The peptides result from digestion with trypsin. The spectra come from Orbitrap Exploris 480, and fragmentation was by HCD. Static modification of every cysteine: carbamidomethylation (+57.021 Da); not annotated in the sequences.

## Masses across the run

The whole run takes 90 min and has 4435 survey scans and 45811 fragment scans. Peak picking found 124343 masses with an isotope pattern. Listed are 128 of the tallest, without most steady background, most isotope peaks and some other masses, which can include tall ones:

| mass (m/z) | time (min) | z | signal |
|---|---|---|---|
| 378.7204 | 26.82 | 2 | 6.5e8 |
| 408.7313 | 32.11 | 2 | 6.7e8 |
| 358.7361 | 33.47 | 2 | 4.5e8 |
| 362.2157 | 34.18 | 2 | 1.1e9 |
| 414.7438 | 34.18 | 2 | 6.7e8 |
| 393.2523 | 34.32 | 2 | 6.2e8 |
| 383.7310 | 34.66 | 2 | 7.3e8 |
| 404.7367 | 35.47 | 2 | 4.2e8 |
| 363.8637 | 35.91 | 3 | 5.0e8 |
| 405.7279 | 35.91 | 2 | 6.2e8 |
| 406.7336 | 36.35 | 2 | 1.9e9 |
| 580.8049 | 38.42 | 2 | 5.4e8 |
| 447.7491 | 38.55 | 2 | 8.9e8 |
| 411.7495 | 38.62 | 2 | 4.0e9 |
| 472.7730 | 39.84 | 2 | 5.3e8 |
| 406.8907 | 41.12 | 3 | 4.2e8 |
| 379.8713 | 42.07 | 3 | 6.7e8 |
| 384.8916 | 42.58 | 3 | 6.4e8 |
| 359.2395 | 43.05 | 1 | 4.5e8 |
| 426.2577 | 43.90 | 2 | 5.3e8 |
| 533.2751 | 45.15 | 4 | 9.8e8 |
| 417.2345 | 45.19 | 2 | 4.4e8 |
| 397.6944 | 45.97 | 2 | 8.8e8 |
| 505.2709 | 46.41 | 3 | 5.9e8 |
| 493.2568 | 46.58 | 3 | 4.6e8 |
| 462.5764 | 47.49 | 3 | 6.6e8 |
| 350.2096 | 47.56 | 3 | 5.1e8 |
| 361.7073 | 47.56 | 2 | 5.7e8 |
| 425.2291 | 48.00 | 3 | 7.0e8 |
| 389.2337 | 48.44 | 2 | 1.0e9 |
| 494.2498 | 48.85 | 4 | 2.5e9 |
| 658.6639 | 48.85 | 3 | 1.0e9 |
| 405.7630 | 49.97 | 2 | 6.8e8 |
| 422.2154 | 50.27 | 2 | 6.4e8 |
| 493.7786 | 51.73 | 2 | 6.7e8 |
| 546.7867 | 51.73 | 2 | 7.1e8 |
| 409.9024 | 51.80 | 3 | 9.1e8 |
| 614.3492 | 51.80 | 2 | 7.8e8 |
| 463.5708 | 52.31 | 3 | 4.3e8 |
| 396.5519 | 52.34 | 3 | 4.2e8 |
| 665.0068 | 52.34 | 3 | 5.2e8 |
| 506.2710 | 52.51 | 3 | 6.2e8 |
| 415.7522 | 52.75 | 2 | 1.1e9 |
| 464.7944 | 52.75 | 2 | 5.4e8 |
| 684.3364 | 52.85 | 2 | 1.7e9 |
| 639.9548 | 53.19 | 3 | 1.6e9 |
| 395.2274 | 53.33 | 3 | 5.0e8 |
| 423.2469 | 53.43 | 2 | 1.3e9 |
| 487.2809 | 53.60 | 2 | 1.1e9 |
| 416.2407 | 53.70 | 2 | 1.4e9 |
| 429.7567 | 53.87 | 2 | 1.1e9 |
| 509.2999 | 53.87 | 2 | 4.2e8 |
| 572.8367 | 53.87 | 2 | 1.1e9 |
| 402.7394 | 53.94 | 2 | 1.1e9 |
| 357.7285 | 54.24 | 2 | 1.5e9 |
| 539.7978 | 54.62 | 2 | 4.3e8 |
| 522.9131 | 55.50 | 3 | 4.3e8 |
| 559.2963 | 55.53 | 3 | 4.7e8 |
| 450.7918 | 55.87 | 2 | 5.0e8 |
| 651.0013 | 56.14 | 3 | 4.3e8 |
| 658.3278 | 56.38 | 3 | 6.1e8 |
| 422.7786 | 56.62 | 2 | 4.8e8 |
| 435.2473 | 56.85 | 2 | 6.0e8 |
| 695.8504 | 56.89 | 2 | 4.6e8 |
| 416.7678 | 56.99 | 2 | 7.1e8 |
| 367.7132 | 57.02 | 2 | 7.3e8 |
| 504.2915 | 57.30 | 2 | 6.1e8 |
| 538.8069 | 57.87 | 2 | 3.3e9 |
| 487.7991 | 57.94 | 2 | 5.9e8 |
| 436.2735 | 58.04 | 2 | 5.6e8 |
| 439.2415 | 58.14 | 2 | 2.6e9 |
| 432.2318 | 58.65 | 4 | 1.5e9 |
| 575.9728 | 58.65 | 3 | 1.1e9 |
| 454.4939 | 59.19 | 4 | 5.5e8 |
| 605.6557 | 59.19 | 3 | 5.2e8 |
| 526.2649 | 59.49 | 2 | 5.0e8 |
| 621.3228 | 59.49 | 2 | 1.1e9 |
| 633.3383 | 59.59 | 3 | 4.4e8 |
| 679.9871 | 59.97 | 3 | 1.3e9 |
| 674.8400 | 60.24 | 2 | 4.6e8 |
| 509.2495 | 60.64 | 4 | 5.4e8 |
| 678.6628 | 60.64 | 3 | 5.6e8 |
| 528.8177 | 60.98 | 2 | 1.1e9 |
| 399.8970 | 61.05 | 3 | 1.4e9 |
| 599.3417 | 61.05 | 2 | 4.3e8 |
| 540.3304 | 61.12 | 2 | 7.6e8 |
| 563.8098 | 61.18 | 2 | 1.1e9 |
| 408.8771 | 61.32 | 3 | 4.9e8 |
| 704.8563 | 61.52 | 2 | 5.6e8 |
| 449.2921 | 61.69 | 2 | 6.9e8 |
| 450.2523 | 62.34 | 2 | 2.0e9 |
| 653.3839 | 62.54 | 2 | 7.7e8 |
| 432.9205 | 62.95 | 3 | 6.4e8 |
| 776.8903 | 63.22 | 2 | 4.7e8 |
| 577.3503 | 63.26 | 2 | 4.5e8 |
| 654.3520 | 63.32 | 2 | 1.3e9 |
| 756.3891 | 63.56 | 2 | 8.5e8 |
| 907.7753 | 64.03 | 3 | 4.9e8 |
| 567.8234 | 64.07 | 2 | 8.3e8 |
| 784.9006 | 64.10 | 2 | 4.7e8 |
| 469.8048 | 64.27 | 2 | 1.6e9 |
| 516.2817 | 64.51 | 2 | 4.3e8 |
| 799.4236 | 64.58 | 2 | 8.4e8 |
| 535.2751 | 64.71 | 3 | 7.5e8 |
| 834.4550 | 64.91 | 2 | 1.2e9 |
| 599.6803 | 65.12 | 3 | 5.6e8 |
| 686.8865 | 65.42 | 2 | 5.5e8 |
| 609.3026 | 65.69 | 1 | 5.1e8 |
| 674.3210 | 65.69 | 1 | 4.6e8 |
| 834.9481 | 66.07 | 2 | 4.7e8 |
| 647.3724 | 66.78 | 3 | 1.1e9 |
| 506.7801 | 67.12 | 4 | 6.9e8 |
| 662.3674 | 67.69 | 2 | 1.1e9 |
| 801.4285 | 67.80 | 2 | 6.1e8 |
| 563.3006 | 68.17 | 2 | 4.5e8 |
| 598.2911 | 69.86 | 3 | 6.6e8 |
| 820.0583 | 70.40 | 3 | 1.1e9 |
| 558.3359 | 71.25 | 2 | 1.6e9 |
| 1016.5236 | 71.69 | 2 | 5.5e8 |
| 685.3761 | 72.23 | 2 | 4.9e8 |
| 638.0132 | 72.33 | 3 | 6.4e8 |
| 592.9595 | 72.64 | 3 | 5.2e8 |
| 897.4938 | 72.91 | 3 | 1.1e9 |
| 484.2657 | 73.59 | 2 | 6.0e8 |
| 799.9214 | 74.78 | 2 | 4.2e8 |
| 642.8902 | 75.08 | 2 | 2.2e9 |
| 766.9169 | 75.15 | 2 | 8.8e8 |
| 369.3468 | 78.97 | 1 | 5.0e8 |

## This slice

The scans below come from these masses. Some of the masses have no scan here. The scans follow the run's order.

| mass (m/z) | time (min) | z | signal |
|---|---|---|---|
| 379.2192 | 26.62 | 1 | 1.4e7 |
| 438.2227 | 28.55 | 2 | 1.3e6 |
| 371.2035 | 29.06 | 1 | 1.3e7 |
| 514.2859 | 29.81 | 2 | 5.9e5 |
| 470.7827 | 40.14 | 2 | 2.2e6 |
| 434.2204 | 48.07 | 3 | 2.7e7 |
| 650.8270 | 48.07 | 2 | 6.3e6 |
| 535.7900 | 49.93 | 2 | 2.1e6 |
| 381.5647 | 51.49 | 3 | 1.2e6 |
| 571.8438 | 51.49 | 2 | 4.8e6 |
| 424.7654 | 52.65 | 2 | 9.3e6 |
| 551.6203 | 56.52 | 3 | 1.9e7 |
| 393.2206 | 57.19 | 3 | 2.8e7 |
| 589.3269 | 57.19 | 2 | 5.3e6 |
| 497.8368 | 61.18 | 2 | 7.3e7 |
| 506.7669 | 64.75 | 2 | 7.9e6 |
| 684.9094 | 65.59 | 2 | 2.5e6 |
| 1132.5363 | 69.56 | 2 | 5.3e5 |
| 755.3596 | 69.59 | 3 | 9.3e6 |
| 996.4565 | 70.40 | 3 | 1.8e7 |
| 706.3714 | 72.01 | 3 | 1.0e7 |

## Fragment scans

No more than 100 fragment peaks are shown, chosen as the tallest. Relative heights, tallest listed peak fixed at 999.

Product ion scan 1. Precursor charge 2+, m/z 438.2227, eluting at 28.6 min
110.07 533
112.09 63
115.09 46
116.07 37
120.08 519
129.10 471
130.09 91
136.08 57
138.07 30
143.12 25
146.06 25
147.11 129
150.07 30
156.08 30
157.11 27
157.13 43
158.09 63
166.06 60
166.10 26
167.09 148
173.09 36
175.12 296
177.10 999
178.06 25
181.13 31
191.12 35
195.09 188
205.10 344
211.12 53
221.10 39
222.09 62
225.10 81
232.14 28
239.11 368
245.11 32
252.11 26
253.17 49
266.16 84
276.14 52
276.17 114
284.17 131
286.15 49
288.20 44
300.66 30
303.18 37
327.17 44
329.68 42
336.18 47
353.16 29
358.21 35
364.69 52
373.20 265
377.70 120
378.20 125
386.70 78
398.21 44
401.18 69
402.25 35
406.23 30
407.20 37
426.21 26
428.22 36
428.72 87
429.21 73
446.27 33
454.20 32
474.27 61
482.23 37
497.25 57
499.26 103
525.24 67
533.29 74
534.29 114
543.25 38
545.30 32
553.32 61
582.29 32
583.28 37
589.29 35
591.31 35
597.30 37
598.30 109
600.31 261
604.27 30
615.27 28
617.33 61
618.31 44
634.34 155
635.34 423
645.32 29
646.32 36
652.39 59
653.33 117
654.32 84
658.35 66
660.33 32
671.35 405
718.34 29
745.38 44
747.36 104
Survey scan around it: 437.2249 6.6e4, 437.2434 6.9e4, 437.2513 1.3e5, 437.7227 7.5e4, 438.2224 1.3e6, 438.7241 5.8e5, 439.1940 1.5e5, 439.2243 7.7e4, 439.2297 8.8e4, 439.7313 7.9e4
Top hit: GFATTNHK
How sure: 99%
Explained peaks: 110.07 is imm(H), 120.08 is imm(F), 129.10 is y1-18, 130.09 is y1-17, 147.11 is y1, 173.09 is internal-AT, 177.10 is a2, 205.10 is b2, 252.11 is internal-NH, 266.16 is y2-18, 276.14 is b3, 284.17 is y2, 300.66 is y5^2+, 327.17 is y6-18^2+, 336.18 is y6^2+, 353.16 is internal-TNH, 398.21 is y3, 454.20 is internal-TTNH, 482.23 is y4-17, 499.26 is y4, 582.29 is y5-18, 583.28 is y5-17, 600.31 is y5, 653.33 is y6-18, 654.32 is y6-17, 671.35 is y6

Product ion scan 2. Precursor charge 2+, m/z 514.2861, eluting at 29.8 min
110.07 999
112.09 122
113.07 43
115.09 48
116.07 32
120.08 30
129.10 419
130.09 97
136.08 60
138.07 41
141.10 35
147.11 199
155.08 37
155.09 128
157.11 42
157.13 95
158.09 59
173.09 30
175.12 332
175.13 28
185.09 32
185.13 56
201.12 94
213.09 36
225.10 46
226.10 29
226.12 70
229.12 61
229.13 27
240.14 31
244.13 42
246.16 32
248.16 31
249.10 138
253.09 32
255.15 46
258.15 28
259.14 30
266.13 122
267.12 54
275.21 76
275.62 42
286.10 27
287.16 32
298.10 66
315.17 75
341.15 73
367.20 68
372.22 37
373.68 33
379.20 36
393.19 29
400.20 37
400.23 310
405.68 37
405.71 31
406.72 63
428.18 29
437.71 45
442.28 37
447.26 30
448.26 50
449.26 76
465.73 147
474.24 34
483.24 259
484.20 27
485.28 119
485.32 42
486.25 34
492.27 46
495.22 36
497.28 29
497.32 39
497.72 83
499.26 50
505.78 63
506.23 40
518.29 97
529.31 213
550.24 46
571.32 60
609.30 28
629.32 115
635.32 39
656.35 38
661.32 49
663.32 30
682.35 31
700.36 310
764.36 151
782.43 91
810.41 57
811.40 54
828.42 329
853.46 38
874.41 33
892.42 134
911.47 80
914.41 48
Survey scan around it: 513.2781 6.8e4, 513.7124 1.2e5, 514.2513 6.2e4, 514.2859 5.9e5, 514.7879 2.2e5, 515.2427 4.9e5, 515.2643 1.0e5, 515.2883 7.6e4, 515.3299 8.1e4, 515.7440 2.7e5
Top hit: not identified

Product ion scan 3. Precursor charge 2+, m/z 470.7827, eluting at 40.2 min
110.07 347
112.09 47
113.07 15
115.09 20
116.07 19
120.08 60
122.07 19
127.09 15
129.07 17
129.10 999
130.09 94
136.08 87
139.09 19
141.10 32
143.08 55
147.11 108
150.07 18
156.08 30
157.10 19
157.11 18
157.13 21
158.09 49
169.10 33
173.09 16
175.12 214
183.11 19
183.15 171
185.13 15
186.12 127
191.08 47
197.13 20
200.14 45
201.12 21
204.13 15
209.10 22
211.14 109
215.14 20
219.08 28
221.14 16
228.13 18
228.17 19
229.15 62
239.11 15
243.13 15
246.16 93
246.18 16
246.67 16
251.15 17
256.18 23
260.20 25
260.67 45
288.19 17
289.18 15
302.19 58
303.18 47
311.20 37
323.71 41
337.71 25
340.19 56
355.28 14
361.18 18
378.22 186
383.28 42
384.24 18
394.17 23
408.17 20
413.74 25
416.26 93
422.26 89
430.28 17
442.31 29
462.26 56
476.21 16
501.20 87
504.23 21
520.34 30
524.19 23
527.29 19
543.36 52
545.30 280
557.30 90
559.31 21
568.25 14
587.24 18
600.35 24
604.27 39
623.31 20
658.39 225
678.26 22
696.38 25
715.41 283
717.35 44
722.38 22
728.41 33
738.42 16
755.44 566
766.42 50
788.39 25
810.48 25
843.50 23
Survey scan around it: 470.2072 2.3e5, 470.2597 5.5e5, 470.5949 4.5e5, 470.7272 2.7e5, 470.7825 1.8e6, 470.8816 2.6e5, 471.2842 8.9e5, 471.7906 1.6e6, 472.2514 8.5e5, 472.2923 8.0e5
Top hit: GKPLEIAGR
How sure: 98%
Explained peaks: 112.09 is imm(R-17), 157.11 is y1-18, 158.09 is y1-17, 169.10 is b2-17, 175.12 is y1, 186.12 is b2, 303.18 is y3, 340.19 is internal-PLE, 378.22 is y7^2+, 416.26 is y4, 527.29 is y5-18, 545.30 is y5, 658.39 is y6, 738.42 is y7-17, 755.44 is y7
Probable second peptide in the scan: RIIHTALQDDAR [z=3] - 246.16 is y2, 361.18 is y3, 383.28 is b3, 476.21 is y4, 520.34 is b4, 604.27 is y5, 717.35 is y6, 788.39 is y7

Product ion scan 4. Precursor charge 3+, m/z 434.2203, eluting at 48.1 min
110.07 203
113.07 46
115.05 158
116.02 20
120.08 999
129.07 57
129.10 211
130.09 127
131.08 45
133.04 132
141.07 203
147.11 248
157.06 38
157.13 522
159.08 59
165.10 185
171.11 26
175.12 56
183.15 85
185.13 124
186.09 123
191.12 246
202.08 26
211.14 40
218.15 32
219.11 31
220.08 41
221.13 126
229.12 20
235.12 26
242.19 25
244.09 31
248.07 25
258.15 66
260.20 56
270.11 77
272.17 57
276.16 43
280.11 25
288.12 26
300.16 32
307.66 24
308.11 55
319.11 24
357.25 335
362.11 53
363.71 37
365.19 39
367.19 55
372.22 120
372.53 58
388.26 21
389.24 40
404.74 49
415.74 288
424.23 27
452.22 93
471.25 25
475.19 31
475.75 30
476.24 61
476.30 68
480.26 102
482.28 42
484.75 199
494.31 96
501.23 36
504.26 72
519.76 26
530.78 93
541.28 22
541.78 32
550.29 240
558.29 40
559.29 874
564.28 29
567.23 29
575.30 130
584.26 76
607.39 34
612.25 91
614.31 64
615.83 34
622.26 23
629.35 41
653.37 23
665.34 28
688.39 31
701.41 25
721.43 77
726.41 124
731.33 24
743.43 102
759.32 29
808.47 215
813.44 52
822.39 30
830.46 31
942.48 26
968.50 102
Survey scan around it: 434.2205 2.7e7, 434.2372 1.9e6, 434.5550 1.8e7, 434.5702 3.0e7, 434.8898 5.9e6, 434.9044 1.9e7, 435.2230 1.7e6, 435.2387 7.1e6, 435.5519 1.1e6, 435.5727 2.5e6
Top hit: GGAFCSNLHPIK
How sure: 99%
Explained peaks: 110.07 is imm(H), 115.05 is b2, 120.08 is imm(F), 129.10 is y1-18, 130.09 is y1-17, 133.04 is imm(C(cam)), 147.11 is y1, 186.09 is b3, 260.20 is y2, 357.25 is y3, 362.11 is internal-CSN, 365.19 is internal-NLH, 372.53 is y9^3+, 404.74 is y7^2+, 452.22 is internal-SNLH, 475.19 is internal-CSNL, 475.75 is y8-18^2+, 476.24 is y8-17^2+, 476.30 is y4-18, 484.75 is y8^2+, 494.31 is y4, 558.29 is y9^2+, 607.39 is y5, 721.43 is y6, 808.47 is y7, 968.50 is y8
Probable second peptide in the scan: LKDGAELADIEK [z=3] - 242.19 is b2, 276.16 is y2, 389.24 is y3, 504.26 is y4, 575.30 is y5, 614.31 is b6, 688.39 is y6

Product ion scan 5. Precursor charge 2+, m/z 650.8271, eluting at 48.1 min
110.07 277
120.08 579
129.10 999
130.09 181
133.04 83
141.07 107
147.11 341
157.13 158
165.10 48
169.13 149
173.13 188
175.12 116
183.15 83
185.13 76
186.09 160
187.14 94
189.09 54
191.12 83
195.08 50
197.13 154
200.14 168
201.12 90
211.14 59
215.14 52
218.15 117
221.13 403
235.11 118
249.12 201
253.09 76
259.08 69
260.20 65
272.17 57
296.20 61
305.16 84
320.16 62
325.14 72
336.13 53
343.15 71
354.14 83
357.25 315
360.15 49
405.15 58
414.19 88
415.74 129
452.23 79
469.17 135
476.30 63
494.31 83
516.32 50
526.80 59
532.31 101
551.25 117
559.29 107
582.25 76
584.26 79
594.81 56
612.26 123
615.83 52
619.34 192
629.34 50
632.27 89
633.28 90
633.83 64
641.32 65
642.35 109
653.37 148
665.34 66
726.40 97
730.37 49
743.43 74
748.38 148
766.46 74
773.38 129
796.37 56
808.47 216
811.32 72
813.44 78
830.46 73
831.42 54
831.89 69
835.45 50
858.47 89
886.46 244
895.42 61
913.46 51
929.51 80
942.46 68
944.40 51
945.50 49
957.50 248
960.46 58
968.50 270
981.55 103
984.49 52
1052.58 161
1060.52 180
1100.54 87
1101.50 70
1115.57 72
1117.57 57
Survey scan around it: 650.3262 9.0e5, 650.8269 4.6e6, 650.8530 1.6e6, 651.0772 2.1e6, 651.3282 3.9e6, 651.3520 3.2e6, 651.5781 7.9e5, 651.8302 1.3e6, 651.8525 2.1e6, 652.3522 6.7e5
The same neutral mass as scan 4, in a different charge state and at about the same time. Shared peaks include that scan's b3, y1, y2, y3, y4, y7 and y8.
Top hit: GGAFCSNLHPIK
How sure: 99%
Explained peaks: 110.07 is imm(H), 120.08 is imm(F), 129.10 is y1-18, 130.09 is y1-17, 133.04 is imm(C(cam)), 147.11 is y1, 186.09 is b3, 260.20 is y2, 357.25 is y3, 452.23 is internal-SNLH, 476.30 is y4-18, 494.31 is y4, 808.47 is y7, 944.40 is b9, 968.50 is y8, 1115.57 is y9

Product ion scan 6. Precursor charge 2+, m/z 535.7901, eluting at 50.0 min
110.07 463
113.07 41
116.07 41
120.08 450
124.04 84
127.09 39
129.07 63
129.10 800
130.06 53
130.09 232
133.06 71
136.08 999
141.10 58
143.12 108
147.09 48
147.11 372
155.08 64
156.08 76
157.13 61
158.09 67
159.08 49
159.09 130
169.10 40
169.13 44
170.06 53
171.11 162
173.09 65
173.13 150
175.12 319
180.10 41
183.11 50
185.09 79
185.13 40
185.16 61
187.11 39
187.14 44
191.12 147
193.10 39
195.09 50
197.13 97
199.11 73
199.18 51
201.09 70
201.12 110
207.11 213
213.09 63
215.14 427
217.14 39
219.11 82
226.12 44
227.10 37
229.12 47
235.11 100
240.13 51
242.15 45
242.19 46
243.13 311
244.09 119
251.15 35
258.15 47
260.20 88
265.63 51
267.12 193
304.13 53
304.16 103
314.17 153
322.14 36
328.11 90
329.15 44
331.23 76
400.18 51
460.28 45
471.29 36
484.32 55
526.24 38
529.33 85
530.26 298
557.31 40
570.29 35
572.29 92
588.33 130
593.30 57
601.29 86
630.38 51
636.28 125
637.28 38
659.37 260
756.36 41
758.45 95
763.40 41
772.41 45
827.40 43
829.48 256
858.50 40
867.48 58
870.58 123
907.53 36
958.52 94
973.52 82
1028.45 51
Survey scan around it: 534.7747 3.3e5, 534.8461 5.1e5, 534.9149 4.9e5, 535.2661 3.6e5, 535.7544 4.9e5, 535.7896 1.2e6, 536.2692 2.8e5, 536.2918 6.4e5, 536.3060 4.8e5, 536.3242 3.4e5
Top hit: PDDLTPTAIK
How sure: 90%
Explained peaks: 129.10 is y1-18, 130.09 is y1-17, 147.11 is y1, 185.09 is a2, 213.09 is b2, 242.19 is y2-18, 260.20 is y2, 328.11 is b3, 331.23 is y3, 529.33 is y5, 630.38 is y6, 858.50 is y8, 973.52 is y9

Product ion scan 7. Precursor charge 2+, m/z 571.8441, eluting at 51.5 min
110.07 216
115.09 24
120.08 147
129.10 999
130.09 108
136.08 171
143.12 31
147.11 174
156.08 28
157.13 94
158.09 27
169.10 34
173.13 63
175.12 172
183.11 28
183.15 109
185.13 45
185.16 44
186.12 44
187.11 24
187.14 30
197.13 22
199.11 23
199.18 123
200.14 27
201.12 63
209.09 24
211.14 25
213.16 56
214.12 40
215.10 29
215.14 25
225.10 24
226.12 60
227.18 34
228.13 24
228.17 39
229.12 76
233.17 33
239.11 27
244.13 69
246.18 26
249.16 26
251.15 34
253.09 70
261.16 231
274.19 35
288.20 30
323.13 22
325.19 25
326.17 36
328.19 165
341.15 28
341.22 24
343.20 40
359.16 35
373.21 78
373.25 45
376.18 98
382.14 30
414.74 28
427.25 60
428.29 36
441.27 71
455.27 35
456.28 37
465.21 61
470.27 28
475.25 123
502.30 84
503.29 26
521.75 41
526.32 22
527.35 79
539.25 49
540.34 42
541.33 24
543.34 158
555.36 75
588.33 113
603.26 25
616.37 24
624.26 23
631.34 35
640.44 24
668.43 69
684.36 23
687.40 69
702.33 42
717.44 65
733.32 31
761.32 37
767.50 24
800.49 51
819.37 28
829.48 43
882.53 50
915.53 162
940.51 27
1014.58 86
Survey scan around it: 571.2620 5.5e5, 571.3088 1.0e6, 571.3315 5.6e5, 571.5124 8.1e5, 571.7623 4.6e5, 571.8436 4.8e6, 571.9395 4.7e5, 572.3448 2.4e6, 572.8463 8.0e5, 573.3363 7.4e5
Top hit: KVDLVIVDNK
How sure: 99%
Explained peaks: 129.10 is y1-18, 130.09 is y1-17, 147.11 is y1, 211.14 is b2-17, 228.17 is b2, 244.13 is y2-17, 261.16 is y2, 325.19 is b3-18, 326.17 is b3-17, 328.19 is internal-VDL, 343.20 is b3, 359.16 is y3-17, 376.18 is y3, 427.25 is internal-VDLV, 428.29 is a4, 441.27 is internal-DLVI, 456.28 is b4, 475.25 is y4, 527.35 is a5, 555.36 is b5, 588.33 is y5, 640.44 is a6, 668.43 is b6, 687.40 is y6, 767.50 is b7, 800.49 is y7, 882.53 is b8, 1014.58 is y9

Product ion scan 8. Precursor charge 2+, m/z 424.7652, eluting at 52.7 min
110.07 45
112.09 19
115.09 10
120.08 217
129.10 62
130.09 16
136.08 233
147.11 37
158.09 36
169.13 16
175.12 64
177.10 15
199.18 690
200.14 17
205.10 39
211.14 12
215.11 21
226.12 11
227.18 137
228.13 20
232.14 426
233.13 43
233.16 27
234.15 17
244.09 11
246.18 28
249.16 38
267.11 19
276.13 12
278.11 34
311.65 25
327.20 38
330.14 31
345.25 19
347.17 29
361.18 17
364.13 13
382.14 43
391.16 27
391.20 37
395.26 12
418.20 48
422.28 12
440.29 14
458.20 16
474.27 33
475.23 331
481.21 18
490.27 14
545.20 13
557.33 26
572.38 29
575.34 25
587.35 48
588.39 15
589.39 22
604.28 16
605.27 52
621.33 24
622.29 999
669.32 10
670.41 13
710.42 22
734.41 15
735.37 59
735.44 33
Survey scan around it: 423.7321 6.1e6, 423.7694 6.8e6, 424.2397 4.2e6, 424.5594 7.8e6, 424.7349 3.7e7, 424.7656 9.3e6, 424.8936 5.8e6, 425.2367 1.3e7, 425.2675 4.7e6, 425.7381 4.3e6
Top hit: IYNIVVK
How sure: 90%
Explained peaks: 129.10 is y1-18, 130.09 is y1-17, 136.08 is imm(Y), 147.11 is y1, 246.18 is y2, 249.16 is a2, 345.25 is y3, 391.20 is b3, 572.38 is y5, 735.44 is y6
Probable second peptide in the scan: LIFGADGR [z=2] - 175.12 is y1, 227.18 is b2, 232.14 is y2, 347.17 is y3, 418.20 is y4, 475.23 is y5, 622.29 is y6

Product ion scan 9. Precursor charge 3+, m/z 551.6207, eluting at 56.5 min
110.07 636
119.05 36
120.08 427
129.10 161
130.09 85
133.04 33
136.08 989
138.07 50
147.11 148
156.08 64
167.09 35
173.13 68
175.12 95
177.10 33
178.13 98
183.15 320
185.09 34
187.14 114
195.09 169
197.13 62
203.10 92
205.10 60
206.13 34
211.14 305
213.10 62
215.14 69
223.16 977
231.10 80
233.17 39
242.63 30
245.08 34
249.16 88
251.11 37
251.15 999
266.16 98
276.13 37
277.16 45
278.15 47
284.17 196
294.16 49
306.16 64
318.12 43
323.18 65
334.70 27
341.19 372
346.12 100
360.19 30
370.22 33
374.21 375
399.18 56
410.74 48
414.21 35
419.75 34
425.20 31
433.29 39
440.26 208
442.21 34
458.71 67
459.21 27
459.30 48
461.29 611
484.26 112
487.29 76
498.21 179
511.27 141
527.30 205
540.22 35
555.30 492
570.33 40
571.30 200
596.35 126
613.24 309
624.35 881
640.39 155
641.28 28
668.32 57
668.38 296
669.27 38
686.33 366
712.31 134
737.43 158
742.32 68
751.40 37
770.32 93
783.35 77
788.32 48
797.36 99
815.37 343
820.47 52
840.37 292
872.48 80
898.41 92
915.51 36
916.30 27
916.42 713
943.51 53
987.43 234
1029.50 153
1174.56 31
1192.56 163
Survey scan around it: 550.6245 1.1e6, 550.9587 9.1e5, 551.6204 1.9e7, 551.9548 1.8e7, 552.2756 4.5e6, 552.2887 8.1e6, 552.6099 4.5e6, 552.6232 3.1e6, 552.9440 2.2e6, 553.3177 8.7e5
Top hit: HIPIYITEDMVGHK
How sure: 99%
Explained peaks: 110.07 is imm(H), 129.10 is y1-18, 130.09 is y1-17, 136.08 is imm(Y), 147.11 is y1, 167.09 is internal-GH-28, 183.15 is internal-IP-28, 187.14 is internal-IT-28, 195.09 is internal-GH, 197.13 is internal-IT-18, 203.10 is internal-TE-28, 211.14 is internal-IP, 215.14 is internal-IT, 223.16 is a2, 231.10 is internal-TE, 245.08 is internal-ED, 249.16 is internal-IY-28, 251.15 is b2, 266.16 is y2-18, 277.16 is internal-IY, 284.17 is y2, 294.16 is internal-VGH, 323.18 is y3-18, 341.19 is y3, 346.12 is internal-TED, 374.21 is internal-PIY, 399.18 is y7-18^2+, 410.74 is b7-18^2+, 419.75 is b7^2+, 425.20 is internal-MVGH, 433.29 is a4, 440.26 is y4, 458.71 is y8^2+, 459.21 is internal-ITED, 461.29 is b4, 484.26 is b8^2+, 487.29 is internal-IPIY, 571.30 is y5, 596.35 is a5, 624.35 is b5, 668.32 is y6-18, 686.33 is y6, 737.43 is b6, 797.36 is y7-18, 815.37 is y7, 820.47 is b7-18, 898.41 is y8-18, 916.42 is y8, 1029.50 is y9, 1174.56 is y10-18, 1192.56 is y10

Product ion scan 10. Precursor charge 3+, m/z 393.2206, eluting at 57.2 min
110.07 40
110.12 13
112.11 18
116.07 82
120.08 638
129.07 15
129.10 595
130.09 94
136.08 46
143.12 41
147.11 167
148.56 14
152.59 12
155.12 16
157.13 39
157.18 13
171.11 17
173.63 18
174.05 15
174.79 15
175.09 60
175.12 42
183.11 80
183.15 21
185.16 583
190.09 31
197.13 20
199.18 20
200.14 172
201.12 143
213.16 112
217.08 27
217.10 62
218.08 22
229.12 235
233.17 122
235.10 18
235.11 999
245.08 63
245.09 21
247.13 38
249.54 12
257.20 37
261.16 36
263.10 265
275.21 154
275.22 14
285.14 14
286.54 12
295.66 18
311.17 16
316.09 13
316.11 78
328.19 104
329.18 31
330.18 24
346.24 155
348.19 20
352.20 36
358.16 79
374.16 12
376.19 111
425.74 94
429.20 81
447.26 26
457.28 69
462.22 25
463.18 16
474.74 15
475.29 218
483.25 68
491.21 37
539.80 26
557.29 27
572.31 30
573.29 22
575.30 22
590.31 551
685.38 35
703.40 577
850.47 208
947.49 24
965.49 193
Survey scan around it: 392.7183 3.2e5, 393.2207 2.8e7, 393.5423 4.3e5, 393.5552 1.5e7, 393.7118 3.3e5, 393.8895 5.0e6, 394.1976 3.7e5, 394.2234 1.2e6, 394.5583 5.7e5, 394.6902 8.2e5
Top hit: VLDFLDEAKK
How sure: 99%
Explained peaks: 120.08 is imm(F), 129.10 is y1-18, 130.09 is y1-17, 147.11 is y1, 173.63 is y3^2+, 185.16 is a2, 200.14 is internal-AK, 201.12 is internal-LD-28, 213.16 is b2, 217.08 is internal-DE-28, 229.12 is internal-LD, 233.17 is internal-FL-28, 235.11 is internal-DF-28, 245.08 is internal-DE, 257.20 is y2-18, 261.16 is internal-FL, 263.10 is internal-DF, 275.21 is y2, 295.66 is y5^2+, 311.17 is internal-EAK-18, 316.11 is internal-DEA, 328.19 is b3, 329.18 is internal-EAK, 346.24 is y3, 352.20 is y6^2+, 358.16 is internal-LDE, 376.19 is internal-LDF, 425.74 is y7^2+, 429.20 is internal-LDEA, 457.28 is y4-18, 475.29 is y4, 483.25 is y8^2+, 491.21 is internal-DFLD, 539.80 is y9^2+, 572.31 is y5-18, 573.29 is y5-17, 590.31 is y5, 685.38 is y6-18, 703.40 is y6, 850.47 is y7, 965.49 is y8

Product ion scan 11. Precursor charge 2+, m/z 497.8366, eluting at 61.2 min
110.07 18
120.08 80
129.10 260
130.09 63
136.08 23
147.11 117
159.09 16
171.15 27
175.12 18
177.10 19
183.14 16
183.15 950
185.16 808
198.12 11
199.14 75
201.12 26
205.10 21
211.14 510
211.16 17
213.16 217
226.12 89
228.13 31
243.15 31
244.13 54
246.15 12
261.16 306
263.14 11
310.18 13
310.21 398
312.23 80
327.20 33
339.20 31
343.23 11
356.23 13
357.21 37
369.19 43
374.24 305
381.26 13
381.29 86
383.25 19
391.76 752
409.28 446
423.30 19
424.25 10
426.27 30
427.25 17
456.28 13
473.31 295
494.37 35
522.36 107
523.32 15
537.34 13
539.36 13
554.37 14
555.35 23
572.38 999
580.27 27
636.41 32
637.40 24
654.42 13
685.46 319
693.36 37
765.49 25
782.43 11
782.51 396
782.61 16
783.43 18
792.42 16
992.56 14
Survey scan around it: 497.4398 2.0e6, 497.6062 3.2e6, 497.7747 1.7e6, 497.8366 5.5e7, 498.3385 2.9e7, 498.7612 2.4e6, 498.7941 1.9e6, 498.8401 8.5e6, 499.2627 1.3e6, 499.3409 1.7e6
Top hit: LVPIVVINK
How sure: 99%
Explained peaks: 129.10 is y1-18, 130.09 is y1-17, 147.11 is y1, 171.15 is internal-VV-28, 183.15 is internal-PI-28, 185.16 is a2, 199.14 is internal-VV, 211.14 is internal-PI, 213.16 is b2, 228.13 is internal-IN, 243.15 is y2-18, 244.13 is y2-17, 261.16 is y2, 310.21 is b3, 312.23 is internal-IVV, 327.20 is internal-VIN, 343.23 is y6^2+, 356.23 is y3-18, 357.21 is y3-17, 374.24 is y3, 383.25 is y7-17^2+, 391.76 is y7^2+, 409.28 is internal-VPIV, 423.30 is b4, 426.27 is internal-VVIN, 456.28 is y4-17, 473.31 is y4, 494.37 is a5, 522.36 is b5, 555.35 is y5-17, 572.38 is y5, 636.41 is internal-PIVVIN, 685.46 is y6, 765.49 is y7-17, 782.51 is y7

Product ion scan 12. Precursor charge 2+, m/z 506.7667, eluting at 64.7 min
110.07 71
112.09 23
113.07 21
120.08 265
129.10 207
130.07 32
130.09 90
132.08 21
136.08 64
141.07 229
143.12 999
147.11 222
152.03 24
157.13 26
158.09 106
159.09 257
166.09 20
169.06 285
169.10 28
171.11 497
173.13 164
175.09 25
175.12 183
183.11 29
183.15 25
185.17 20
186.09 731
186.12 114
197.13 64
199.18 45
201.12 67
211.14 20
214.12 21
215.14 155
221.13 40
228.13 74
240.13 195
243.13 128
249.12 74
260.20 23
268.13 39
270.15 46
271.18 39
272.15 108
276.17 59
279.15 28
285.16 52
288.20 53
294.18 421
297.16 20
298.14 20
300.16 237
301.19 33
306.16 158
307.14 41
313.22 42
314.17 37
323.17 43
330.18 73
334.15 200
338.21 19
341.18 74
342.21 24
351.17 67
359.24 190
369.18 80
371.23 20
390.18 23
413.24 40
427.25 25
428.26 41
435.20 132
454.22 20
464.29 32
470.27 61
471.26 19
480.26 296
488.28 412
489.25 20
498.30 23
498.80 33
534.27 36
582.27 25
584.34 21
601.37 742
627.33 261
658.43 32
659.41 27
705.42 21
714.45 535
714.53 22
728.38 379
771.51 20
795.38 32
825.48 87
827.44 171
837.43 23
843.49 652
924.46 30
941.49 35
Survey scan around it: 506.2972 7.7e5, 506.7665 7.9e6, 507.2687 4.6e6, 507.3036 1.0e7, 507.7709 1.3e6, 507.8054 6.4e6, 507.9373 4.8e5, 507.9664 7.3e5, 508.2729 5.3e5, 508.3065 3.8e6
Top hit: ANVTFWFK
How sure: 99%
Explained peaks: 120.08 is imm(F), 129.10 is y1-18, 130.09 is y1-17, 147.11 is y1, 158.09 is a2, 159.09 is imm(W), 169.06 is b2-17, 186.09 is b2, 268.13 is b3-17, 276.17 is y2-18, 285.16 is b3, 294.18 is y2, 314.17 is y4^2+, 369.18 is b4-17, 435.20 is internal-TFW, 480.26 is y3, 534.27 is internal-VTFW, 582.27 is internal-TFWF, 627.33 is y4, 728.38 is y5, 827.44 is y6, 924.46 is y7-17, 941.49 is y7

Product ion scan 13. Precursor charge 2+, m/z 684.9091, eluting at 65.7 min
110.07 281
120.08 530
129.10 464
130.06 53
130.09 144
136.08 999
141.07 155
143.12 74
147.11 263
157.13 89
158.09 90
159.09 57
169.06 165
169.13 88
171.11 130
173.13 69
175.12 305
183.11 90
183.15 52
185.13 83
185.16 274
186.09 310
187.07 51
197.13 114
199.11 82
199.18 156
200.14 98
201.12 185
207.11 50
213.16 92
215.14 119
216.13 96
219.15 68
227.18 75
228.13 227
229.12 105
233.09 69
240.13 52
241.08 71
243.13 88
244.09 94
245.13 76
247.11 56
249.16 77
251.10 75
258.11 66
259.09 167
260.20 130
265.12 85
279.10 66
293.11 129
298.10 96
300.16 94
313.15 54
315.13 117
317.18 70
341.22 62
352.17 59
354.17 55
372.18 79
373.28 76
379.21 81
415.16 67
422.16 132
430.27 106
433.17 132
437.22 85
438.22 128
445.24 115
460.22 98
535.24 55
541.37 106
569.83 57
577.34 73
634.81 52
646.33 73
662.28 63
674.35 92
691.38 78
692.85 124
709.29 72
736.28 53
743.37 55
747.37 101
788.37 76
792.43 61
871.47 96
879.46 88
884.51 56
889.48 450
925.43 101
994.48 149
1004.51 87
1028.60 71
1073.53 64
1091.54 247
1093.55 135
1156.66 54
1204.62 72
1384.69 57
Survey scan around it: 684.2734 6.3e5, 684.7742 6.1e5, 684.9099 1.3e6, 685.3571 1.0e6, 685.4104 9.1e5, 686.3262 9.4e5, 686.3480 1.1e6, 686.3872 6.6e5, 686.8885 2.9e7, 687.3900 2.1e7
Top hit: VIQDEALNIIIK
How sure: 70%
Explained peaks: 129.10 is y1-18, 130.09 is y1-17, 147.11 is y1, 185.16 is a2, 213.16 is b2, 260.20 is y2, 341.22 is b3, 373.28 is y3, 569.83 is y10-18^2+, 1028.60 is y9, 1156.66 is y10

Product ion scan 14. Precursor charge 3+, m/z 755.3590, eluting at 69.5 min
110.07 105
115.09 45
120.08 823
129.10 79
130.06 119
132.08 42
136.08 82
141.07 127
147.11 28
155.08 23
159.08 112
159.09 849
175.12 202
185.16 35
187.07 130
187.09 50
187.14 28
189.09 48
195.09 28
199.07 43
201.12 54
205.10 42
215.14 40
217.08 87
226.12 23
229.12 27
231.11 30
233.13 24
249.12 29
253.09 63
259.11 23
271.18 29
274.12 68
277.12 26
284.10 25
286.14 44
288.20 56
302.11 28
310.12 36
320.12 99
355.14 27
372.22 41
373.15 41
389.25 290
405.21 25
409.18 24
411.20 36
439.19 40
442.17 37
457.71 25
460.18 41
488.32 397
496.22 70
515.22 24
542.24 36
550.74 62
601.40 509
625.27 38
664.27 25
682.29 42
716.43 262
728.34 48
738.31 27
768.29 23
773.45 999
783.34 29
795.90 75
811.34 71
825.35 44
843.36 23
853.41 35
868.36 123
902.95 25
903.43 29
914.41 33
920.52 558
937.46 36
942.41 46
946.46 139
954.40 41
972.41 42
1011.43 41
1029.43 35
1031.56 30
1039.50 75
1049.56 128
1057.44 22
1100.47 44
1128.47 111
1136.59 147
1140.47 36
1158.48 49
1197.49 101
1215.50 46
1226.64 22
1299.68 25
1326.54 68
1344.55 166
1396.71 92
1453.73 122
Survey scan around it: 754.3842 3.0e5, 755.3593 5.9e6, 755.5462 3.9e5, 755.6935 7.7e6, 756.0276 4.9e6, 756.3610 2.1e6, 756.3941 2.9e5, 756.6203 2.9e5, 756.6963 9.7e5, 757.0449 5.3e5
Top hit: ADWSVDHGPYSEFGDLVTLR
How sure: 99%
Explained peaks: 110.07 is imm(H), 120.08 is imm(F), 136.08 is imm(Y), 155.08 is internal-GP, 159.08 is a2, 159.09 is imm(W), 175.12 is y1, 187.07 is b2, 187.14 is internal-TL-28, 189.09 is internal-SE-28, 195.09 is internal-HG, 199.07 is internal-SE-18, 201.12 is internal-VT, 205.10 is internal-FG, 215.14 is internal-TL, 217.08 is internal-SE, 229.12 is internal-DL, 249.12 is internal-EF-28, 253.09 is internal-DH, 259.11 is internal-EF-18, 271.18 is y2-17, 274.12 is internal-WS, 277.12 is internal-EF, 286.14 is internal-GDL, 288.20 is y2, 302.11 is internal-DW, 310.12 is internal-DHG, 320.12 is internal-FGD, 355.14 is b3-18, 372.22 is y3-17, 373.15 is b3, 389.25 is y3, 409.18 is internal-VDHG, 439.19 is internal-SVDH, 442.17 is b4-18, 460.18 is b4, 488.32 is y4, 601.40 is y5, 716.43 is y6, 773.45 is y7, 783.34 is a7, 795.90 is y14^2+, 811.34 is b7, 853.41 is y15^2+, 868.36 is b8, 902.95 is y16^2+, 920.52 is y8, 937.46 is y17-18^2+, 946.46 is y17^2+, 1031.56 is y9-18, 1039.50 is y18^2+, 1049.56 is y9, 1128.47 is b10, 1136.59 is y10, 1197.49 is b11-18, 1215.50 is b11, 1326.54 is b12-18, 1344.55 is b12, 1396.71 is y12, 1453.73 is y13

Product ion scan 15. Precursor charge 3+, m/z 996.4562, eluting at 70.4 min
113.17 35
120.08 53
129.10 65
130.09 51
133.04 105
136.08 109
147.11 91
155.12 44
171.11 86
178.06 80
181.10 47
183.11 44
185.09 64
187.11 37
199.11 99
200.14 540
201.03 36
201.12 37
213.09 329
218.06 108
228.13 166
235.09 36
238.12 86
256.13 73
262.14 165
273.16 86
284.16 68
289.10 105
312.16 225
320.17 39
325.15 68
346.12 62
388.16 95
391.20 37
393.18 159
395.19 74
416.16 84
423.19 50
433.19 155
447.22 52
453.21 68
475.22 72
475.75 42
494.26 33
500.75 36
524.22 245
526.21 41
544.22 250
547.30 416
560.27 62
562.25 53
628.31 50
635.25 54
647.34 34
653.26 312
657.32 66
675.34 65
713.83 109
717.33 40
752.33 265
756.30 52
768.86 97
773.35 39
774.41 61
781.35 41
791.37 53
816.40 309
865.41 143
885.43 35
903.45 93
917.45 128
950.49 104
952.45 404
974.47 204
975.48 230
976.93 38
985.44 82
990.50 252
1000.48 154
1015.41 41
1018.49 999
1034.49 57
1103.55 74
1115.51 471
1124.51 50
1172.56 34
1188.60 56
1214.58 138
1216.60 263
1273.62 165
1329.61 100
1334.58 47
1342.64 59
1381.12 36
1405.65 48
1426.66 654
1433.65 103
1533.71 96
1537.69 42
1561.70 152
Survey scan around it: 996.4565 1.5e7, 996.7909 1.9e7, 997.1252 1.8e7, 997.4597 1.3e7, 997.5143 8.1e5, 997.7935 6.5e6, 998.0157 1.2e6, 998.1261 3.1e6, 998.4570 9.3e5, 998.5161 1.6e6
Top hit: NIYRPGDTTPTGCQPDVYSLVEMMDK
How sure: 99%
Explained peaks: 129.10 is y1-18, 130.09 is y1-17, 133.04 is imm(C(cam)), 136.08 is imm(Y), 147.11 is y1, 171.11 is internal-TP-28, 181.10 is internal-TP-18, 183.11 is internal-SL-18, 185.09 is internal-PD-28, 199.11 is internal-TP, 200.14 is a2, 201.12 is internal-SL, 213.09 is internal-PD, 218.06 is internal-GC, 228.13 is b2, 238.12 is internal-PTG-18, 256.13 is internal-PTG, 262.14 is y2, 289.10 is internal-CQ, 312.16 is internal-PDV, 320.17 is internal-YR, 346.12 is internal-GCQ, 391.20 is b3, 393.18 is y3, 416.16 is internal-PTGC, 475.22 is internal-PDVY, 500.75 is b9-18^2+, 524.22 is y4, 544.22 is internal-PTGCQ, 547.30 is b4, 562.25 is internal-PDVYS, 628.31 is b12-18^2+, 635.25 is y5-18, 653.26 is y5, 675.34 is internal-PDVYSL, 713.83 is y12^2+, 717.33 is b13^2+, 752.33 is y6, 768.86 is y13-18^2+, 781.35 is b14^2+, 816.40 is b7, 865.41 is y7, 917.45 is b8, 952.45 is y8, 976.93 is y17-17^2+, 985.44 is y17^2+, 990.50 is a9, 1000.48 is b9-18, 1018.49 is b9, 1115.51 is y9, 1188.60 is a11, 1214.58 is y10, 1216.60 is b11, 1273.62 is b12, 1329.61 is y11, 1405.65 is a13, 1426.66 is y12, 1433.65 is b13, 1533.71 is a14, 1537.69 is y13-17, 1561.70 is b14

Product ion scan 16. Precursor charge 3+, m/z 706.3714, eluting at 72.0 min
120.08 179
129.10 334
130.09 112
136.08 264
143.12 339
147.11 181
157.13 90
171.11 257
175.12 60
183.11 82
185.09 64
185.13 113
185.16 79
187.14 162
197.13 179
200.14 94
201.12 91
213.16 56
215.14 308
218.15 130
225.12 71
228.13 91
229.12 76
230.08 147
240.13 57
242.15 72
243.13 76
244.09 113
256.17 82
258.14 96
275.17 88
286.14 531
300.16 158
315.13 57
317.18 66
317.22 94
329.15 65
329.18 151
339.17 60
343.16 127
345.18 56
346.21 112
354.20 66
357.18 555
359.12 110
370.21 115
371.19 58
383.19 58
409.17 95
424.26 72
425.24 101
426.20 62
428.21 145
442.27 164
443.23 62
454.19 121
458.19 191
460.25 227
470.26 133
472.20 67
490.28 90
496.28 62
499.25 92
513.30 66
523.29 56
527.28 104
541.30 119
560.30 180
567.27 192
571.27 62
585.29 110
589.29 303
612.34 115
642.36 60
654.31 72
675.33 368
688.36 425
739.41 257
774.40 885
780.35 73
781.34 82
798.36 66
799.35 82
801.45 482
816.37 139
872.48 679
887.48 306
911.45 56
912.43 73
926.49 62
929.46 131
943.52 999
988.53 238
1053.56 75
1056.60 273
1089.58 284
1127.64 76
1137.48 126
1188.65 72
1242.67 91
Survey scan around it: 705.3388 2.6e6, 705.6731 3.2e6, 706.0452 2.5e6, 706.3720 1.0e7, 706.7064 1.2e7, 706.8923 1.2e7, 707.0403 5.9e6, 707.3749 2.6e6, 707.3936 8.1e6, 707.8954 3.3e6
Top hit: ELDNLSSGIVTTIVDNEVAK
How sure: 98%
Explained peaks: 129.10 is y1-18, 130.09 is y1-17, 147.11 is y1, 200.14 is y2-18, 201.12 is y2-17, 215.14 is a2, 218.15 is y2, 225.12 is b2-18, 240.13 is internal-SGI-18, 243.13 is b2, 258.14 is internal-SGI, 300.16 is internal-EVA, 317.22 is y3, 329.15 is internal-VDN, 343.16 is internal-LDN, 345.18 is internal-LSSG, 359.12 is internal-DNE, 454.19 is b4-18, 458.19 is internal-VDNE, 472.20 is b4, 560.30 is y5, 567.27 is b5-18, 585.29 is b5, 642.36 is y12-18^2+, 654.31 is b6-18, 675.33 is y6, 774.40 is y7, 798.36 is b8-18, 799.35 is b8-17, 816.37 is b8, 887.48 is y8, 911.45 is b9-18, 912.43 is b9-17, 929.46 is b9, 988.53 is y9, 1089.58 is y10, 1188.65 is y11

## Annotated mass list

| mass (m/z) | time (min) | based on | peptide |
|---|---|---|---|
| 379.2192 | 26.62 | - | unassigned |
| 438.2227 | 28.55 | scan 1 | GFATTNHK |
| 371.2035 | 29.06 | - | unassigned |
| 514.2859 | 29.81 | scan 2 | unassigned |
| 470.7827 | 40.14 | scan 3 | GKPLEIAGR |
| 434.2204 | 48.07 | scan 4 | GGAFCSNLHPIK |
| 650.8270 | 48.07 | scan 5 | GGAFCSNLHPIK |
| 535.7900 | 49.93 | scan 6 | PDDLTPTAIK |
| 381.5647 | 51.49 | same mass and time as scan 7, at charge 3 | KVDLVIVDNK |
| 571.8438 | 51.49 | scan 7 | KVDLVIVDNK |
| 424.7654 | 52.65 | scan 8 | IYNIVVK |
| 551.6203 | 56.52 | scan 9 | HIPIYITEDMVGHK |
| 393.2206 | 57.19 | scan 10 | VLDFLDEAKK |
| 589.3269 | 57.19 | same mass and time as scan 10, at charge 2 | VLDFLDEAKK |
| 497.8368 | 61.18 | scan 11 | LVPIVVINK |
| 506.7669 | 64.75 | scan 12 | ANVTFWFK |
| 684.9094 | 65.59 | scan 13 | VIQDEALNIIIK (uncertain) |
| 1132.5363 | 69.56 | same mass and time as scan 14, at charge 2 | ADWSVDHGPYSEFGDLVTLR |
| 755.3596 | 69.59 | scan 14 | ADWSVDHGPYSEFGDLVTLR |
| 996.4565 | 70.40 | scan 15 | NIYRPGDTTPTGCQPDVYSLVEMMDK |
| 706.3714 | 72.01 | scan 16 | ELDNLSSGIVTTIVDNEVAK |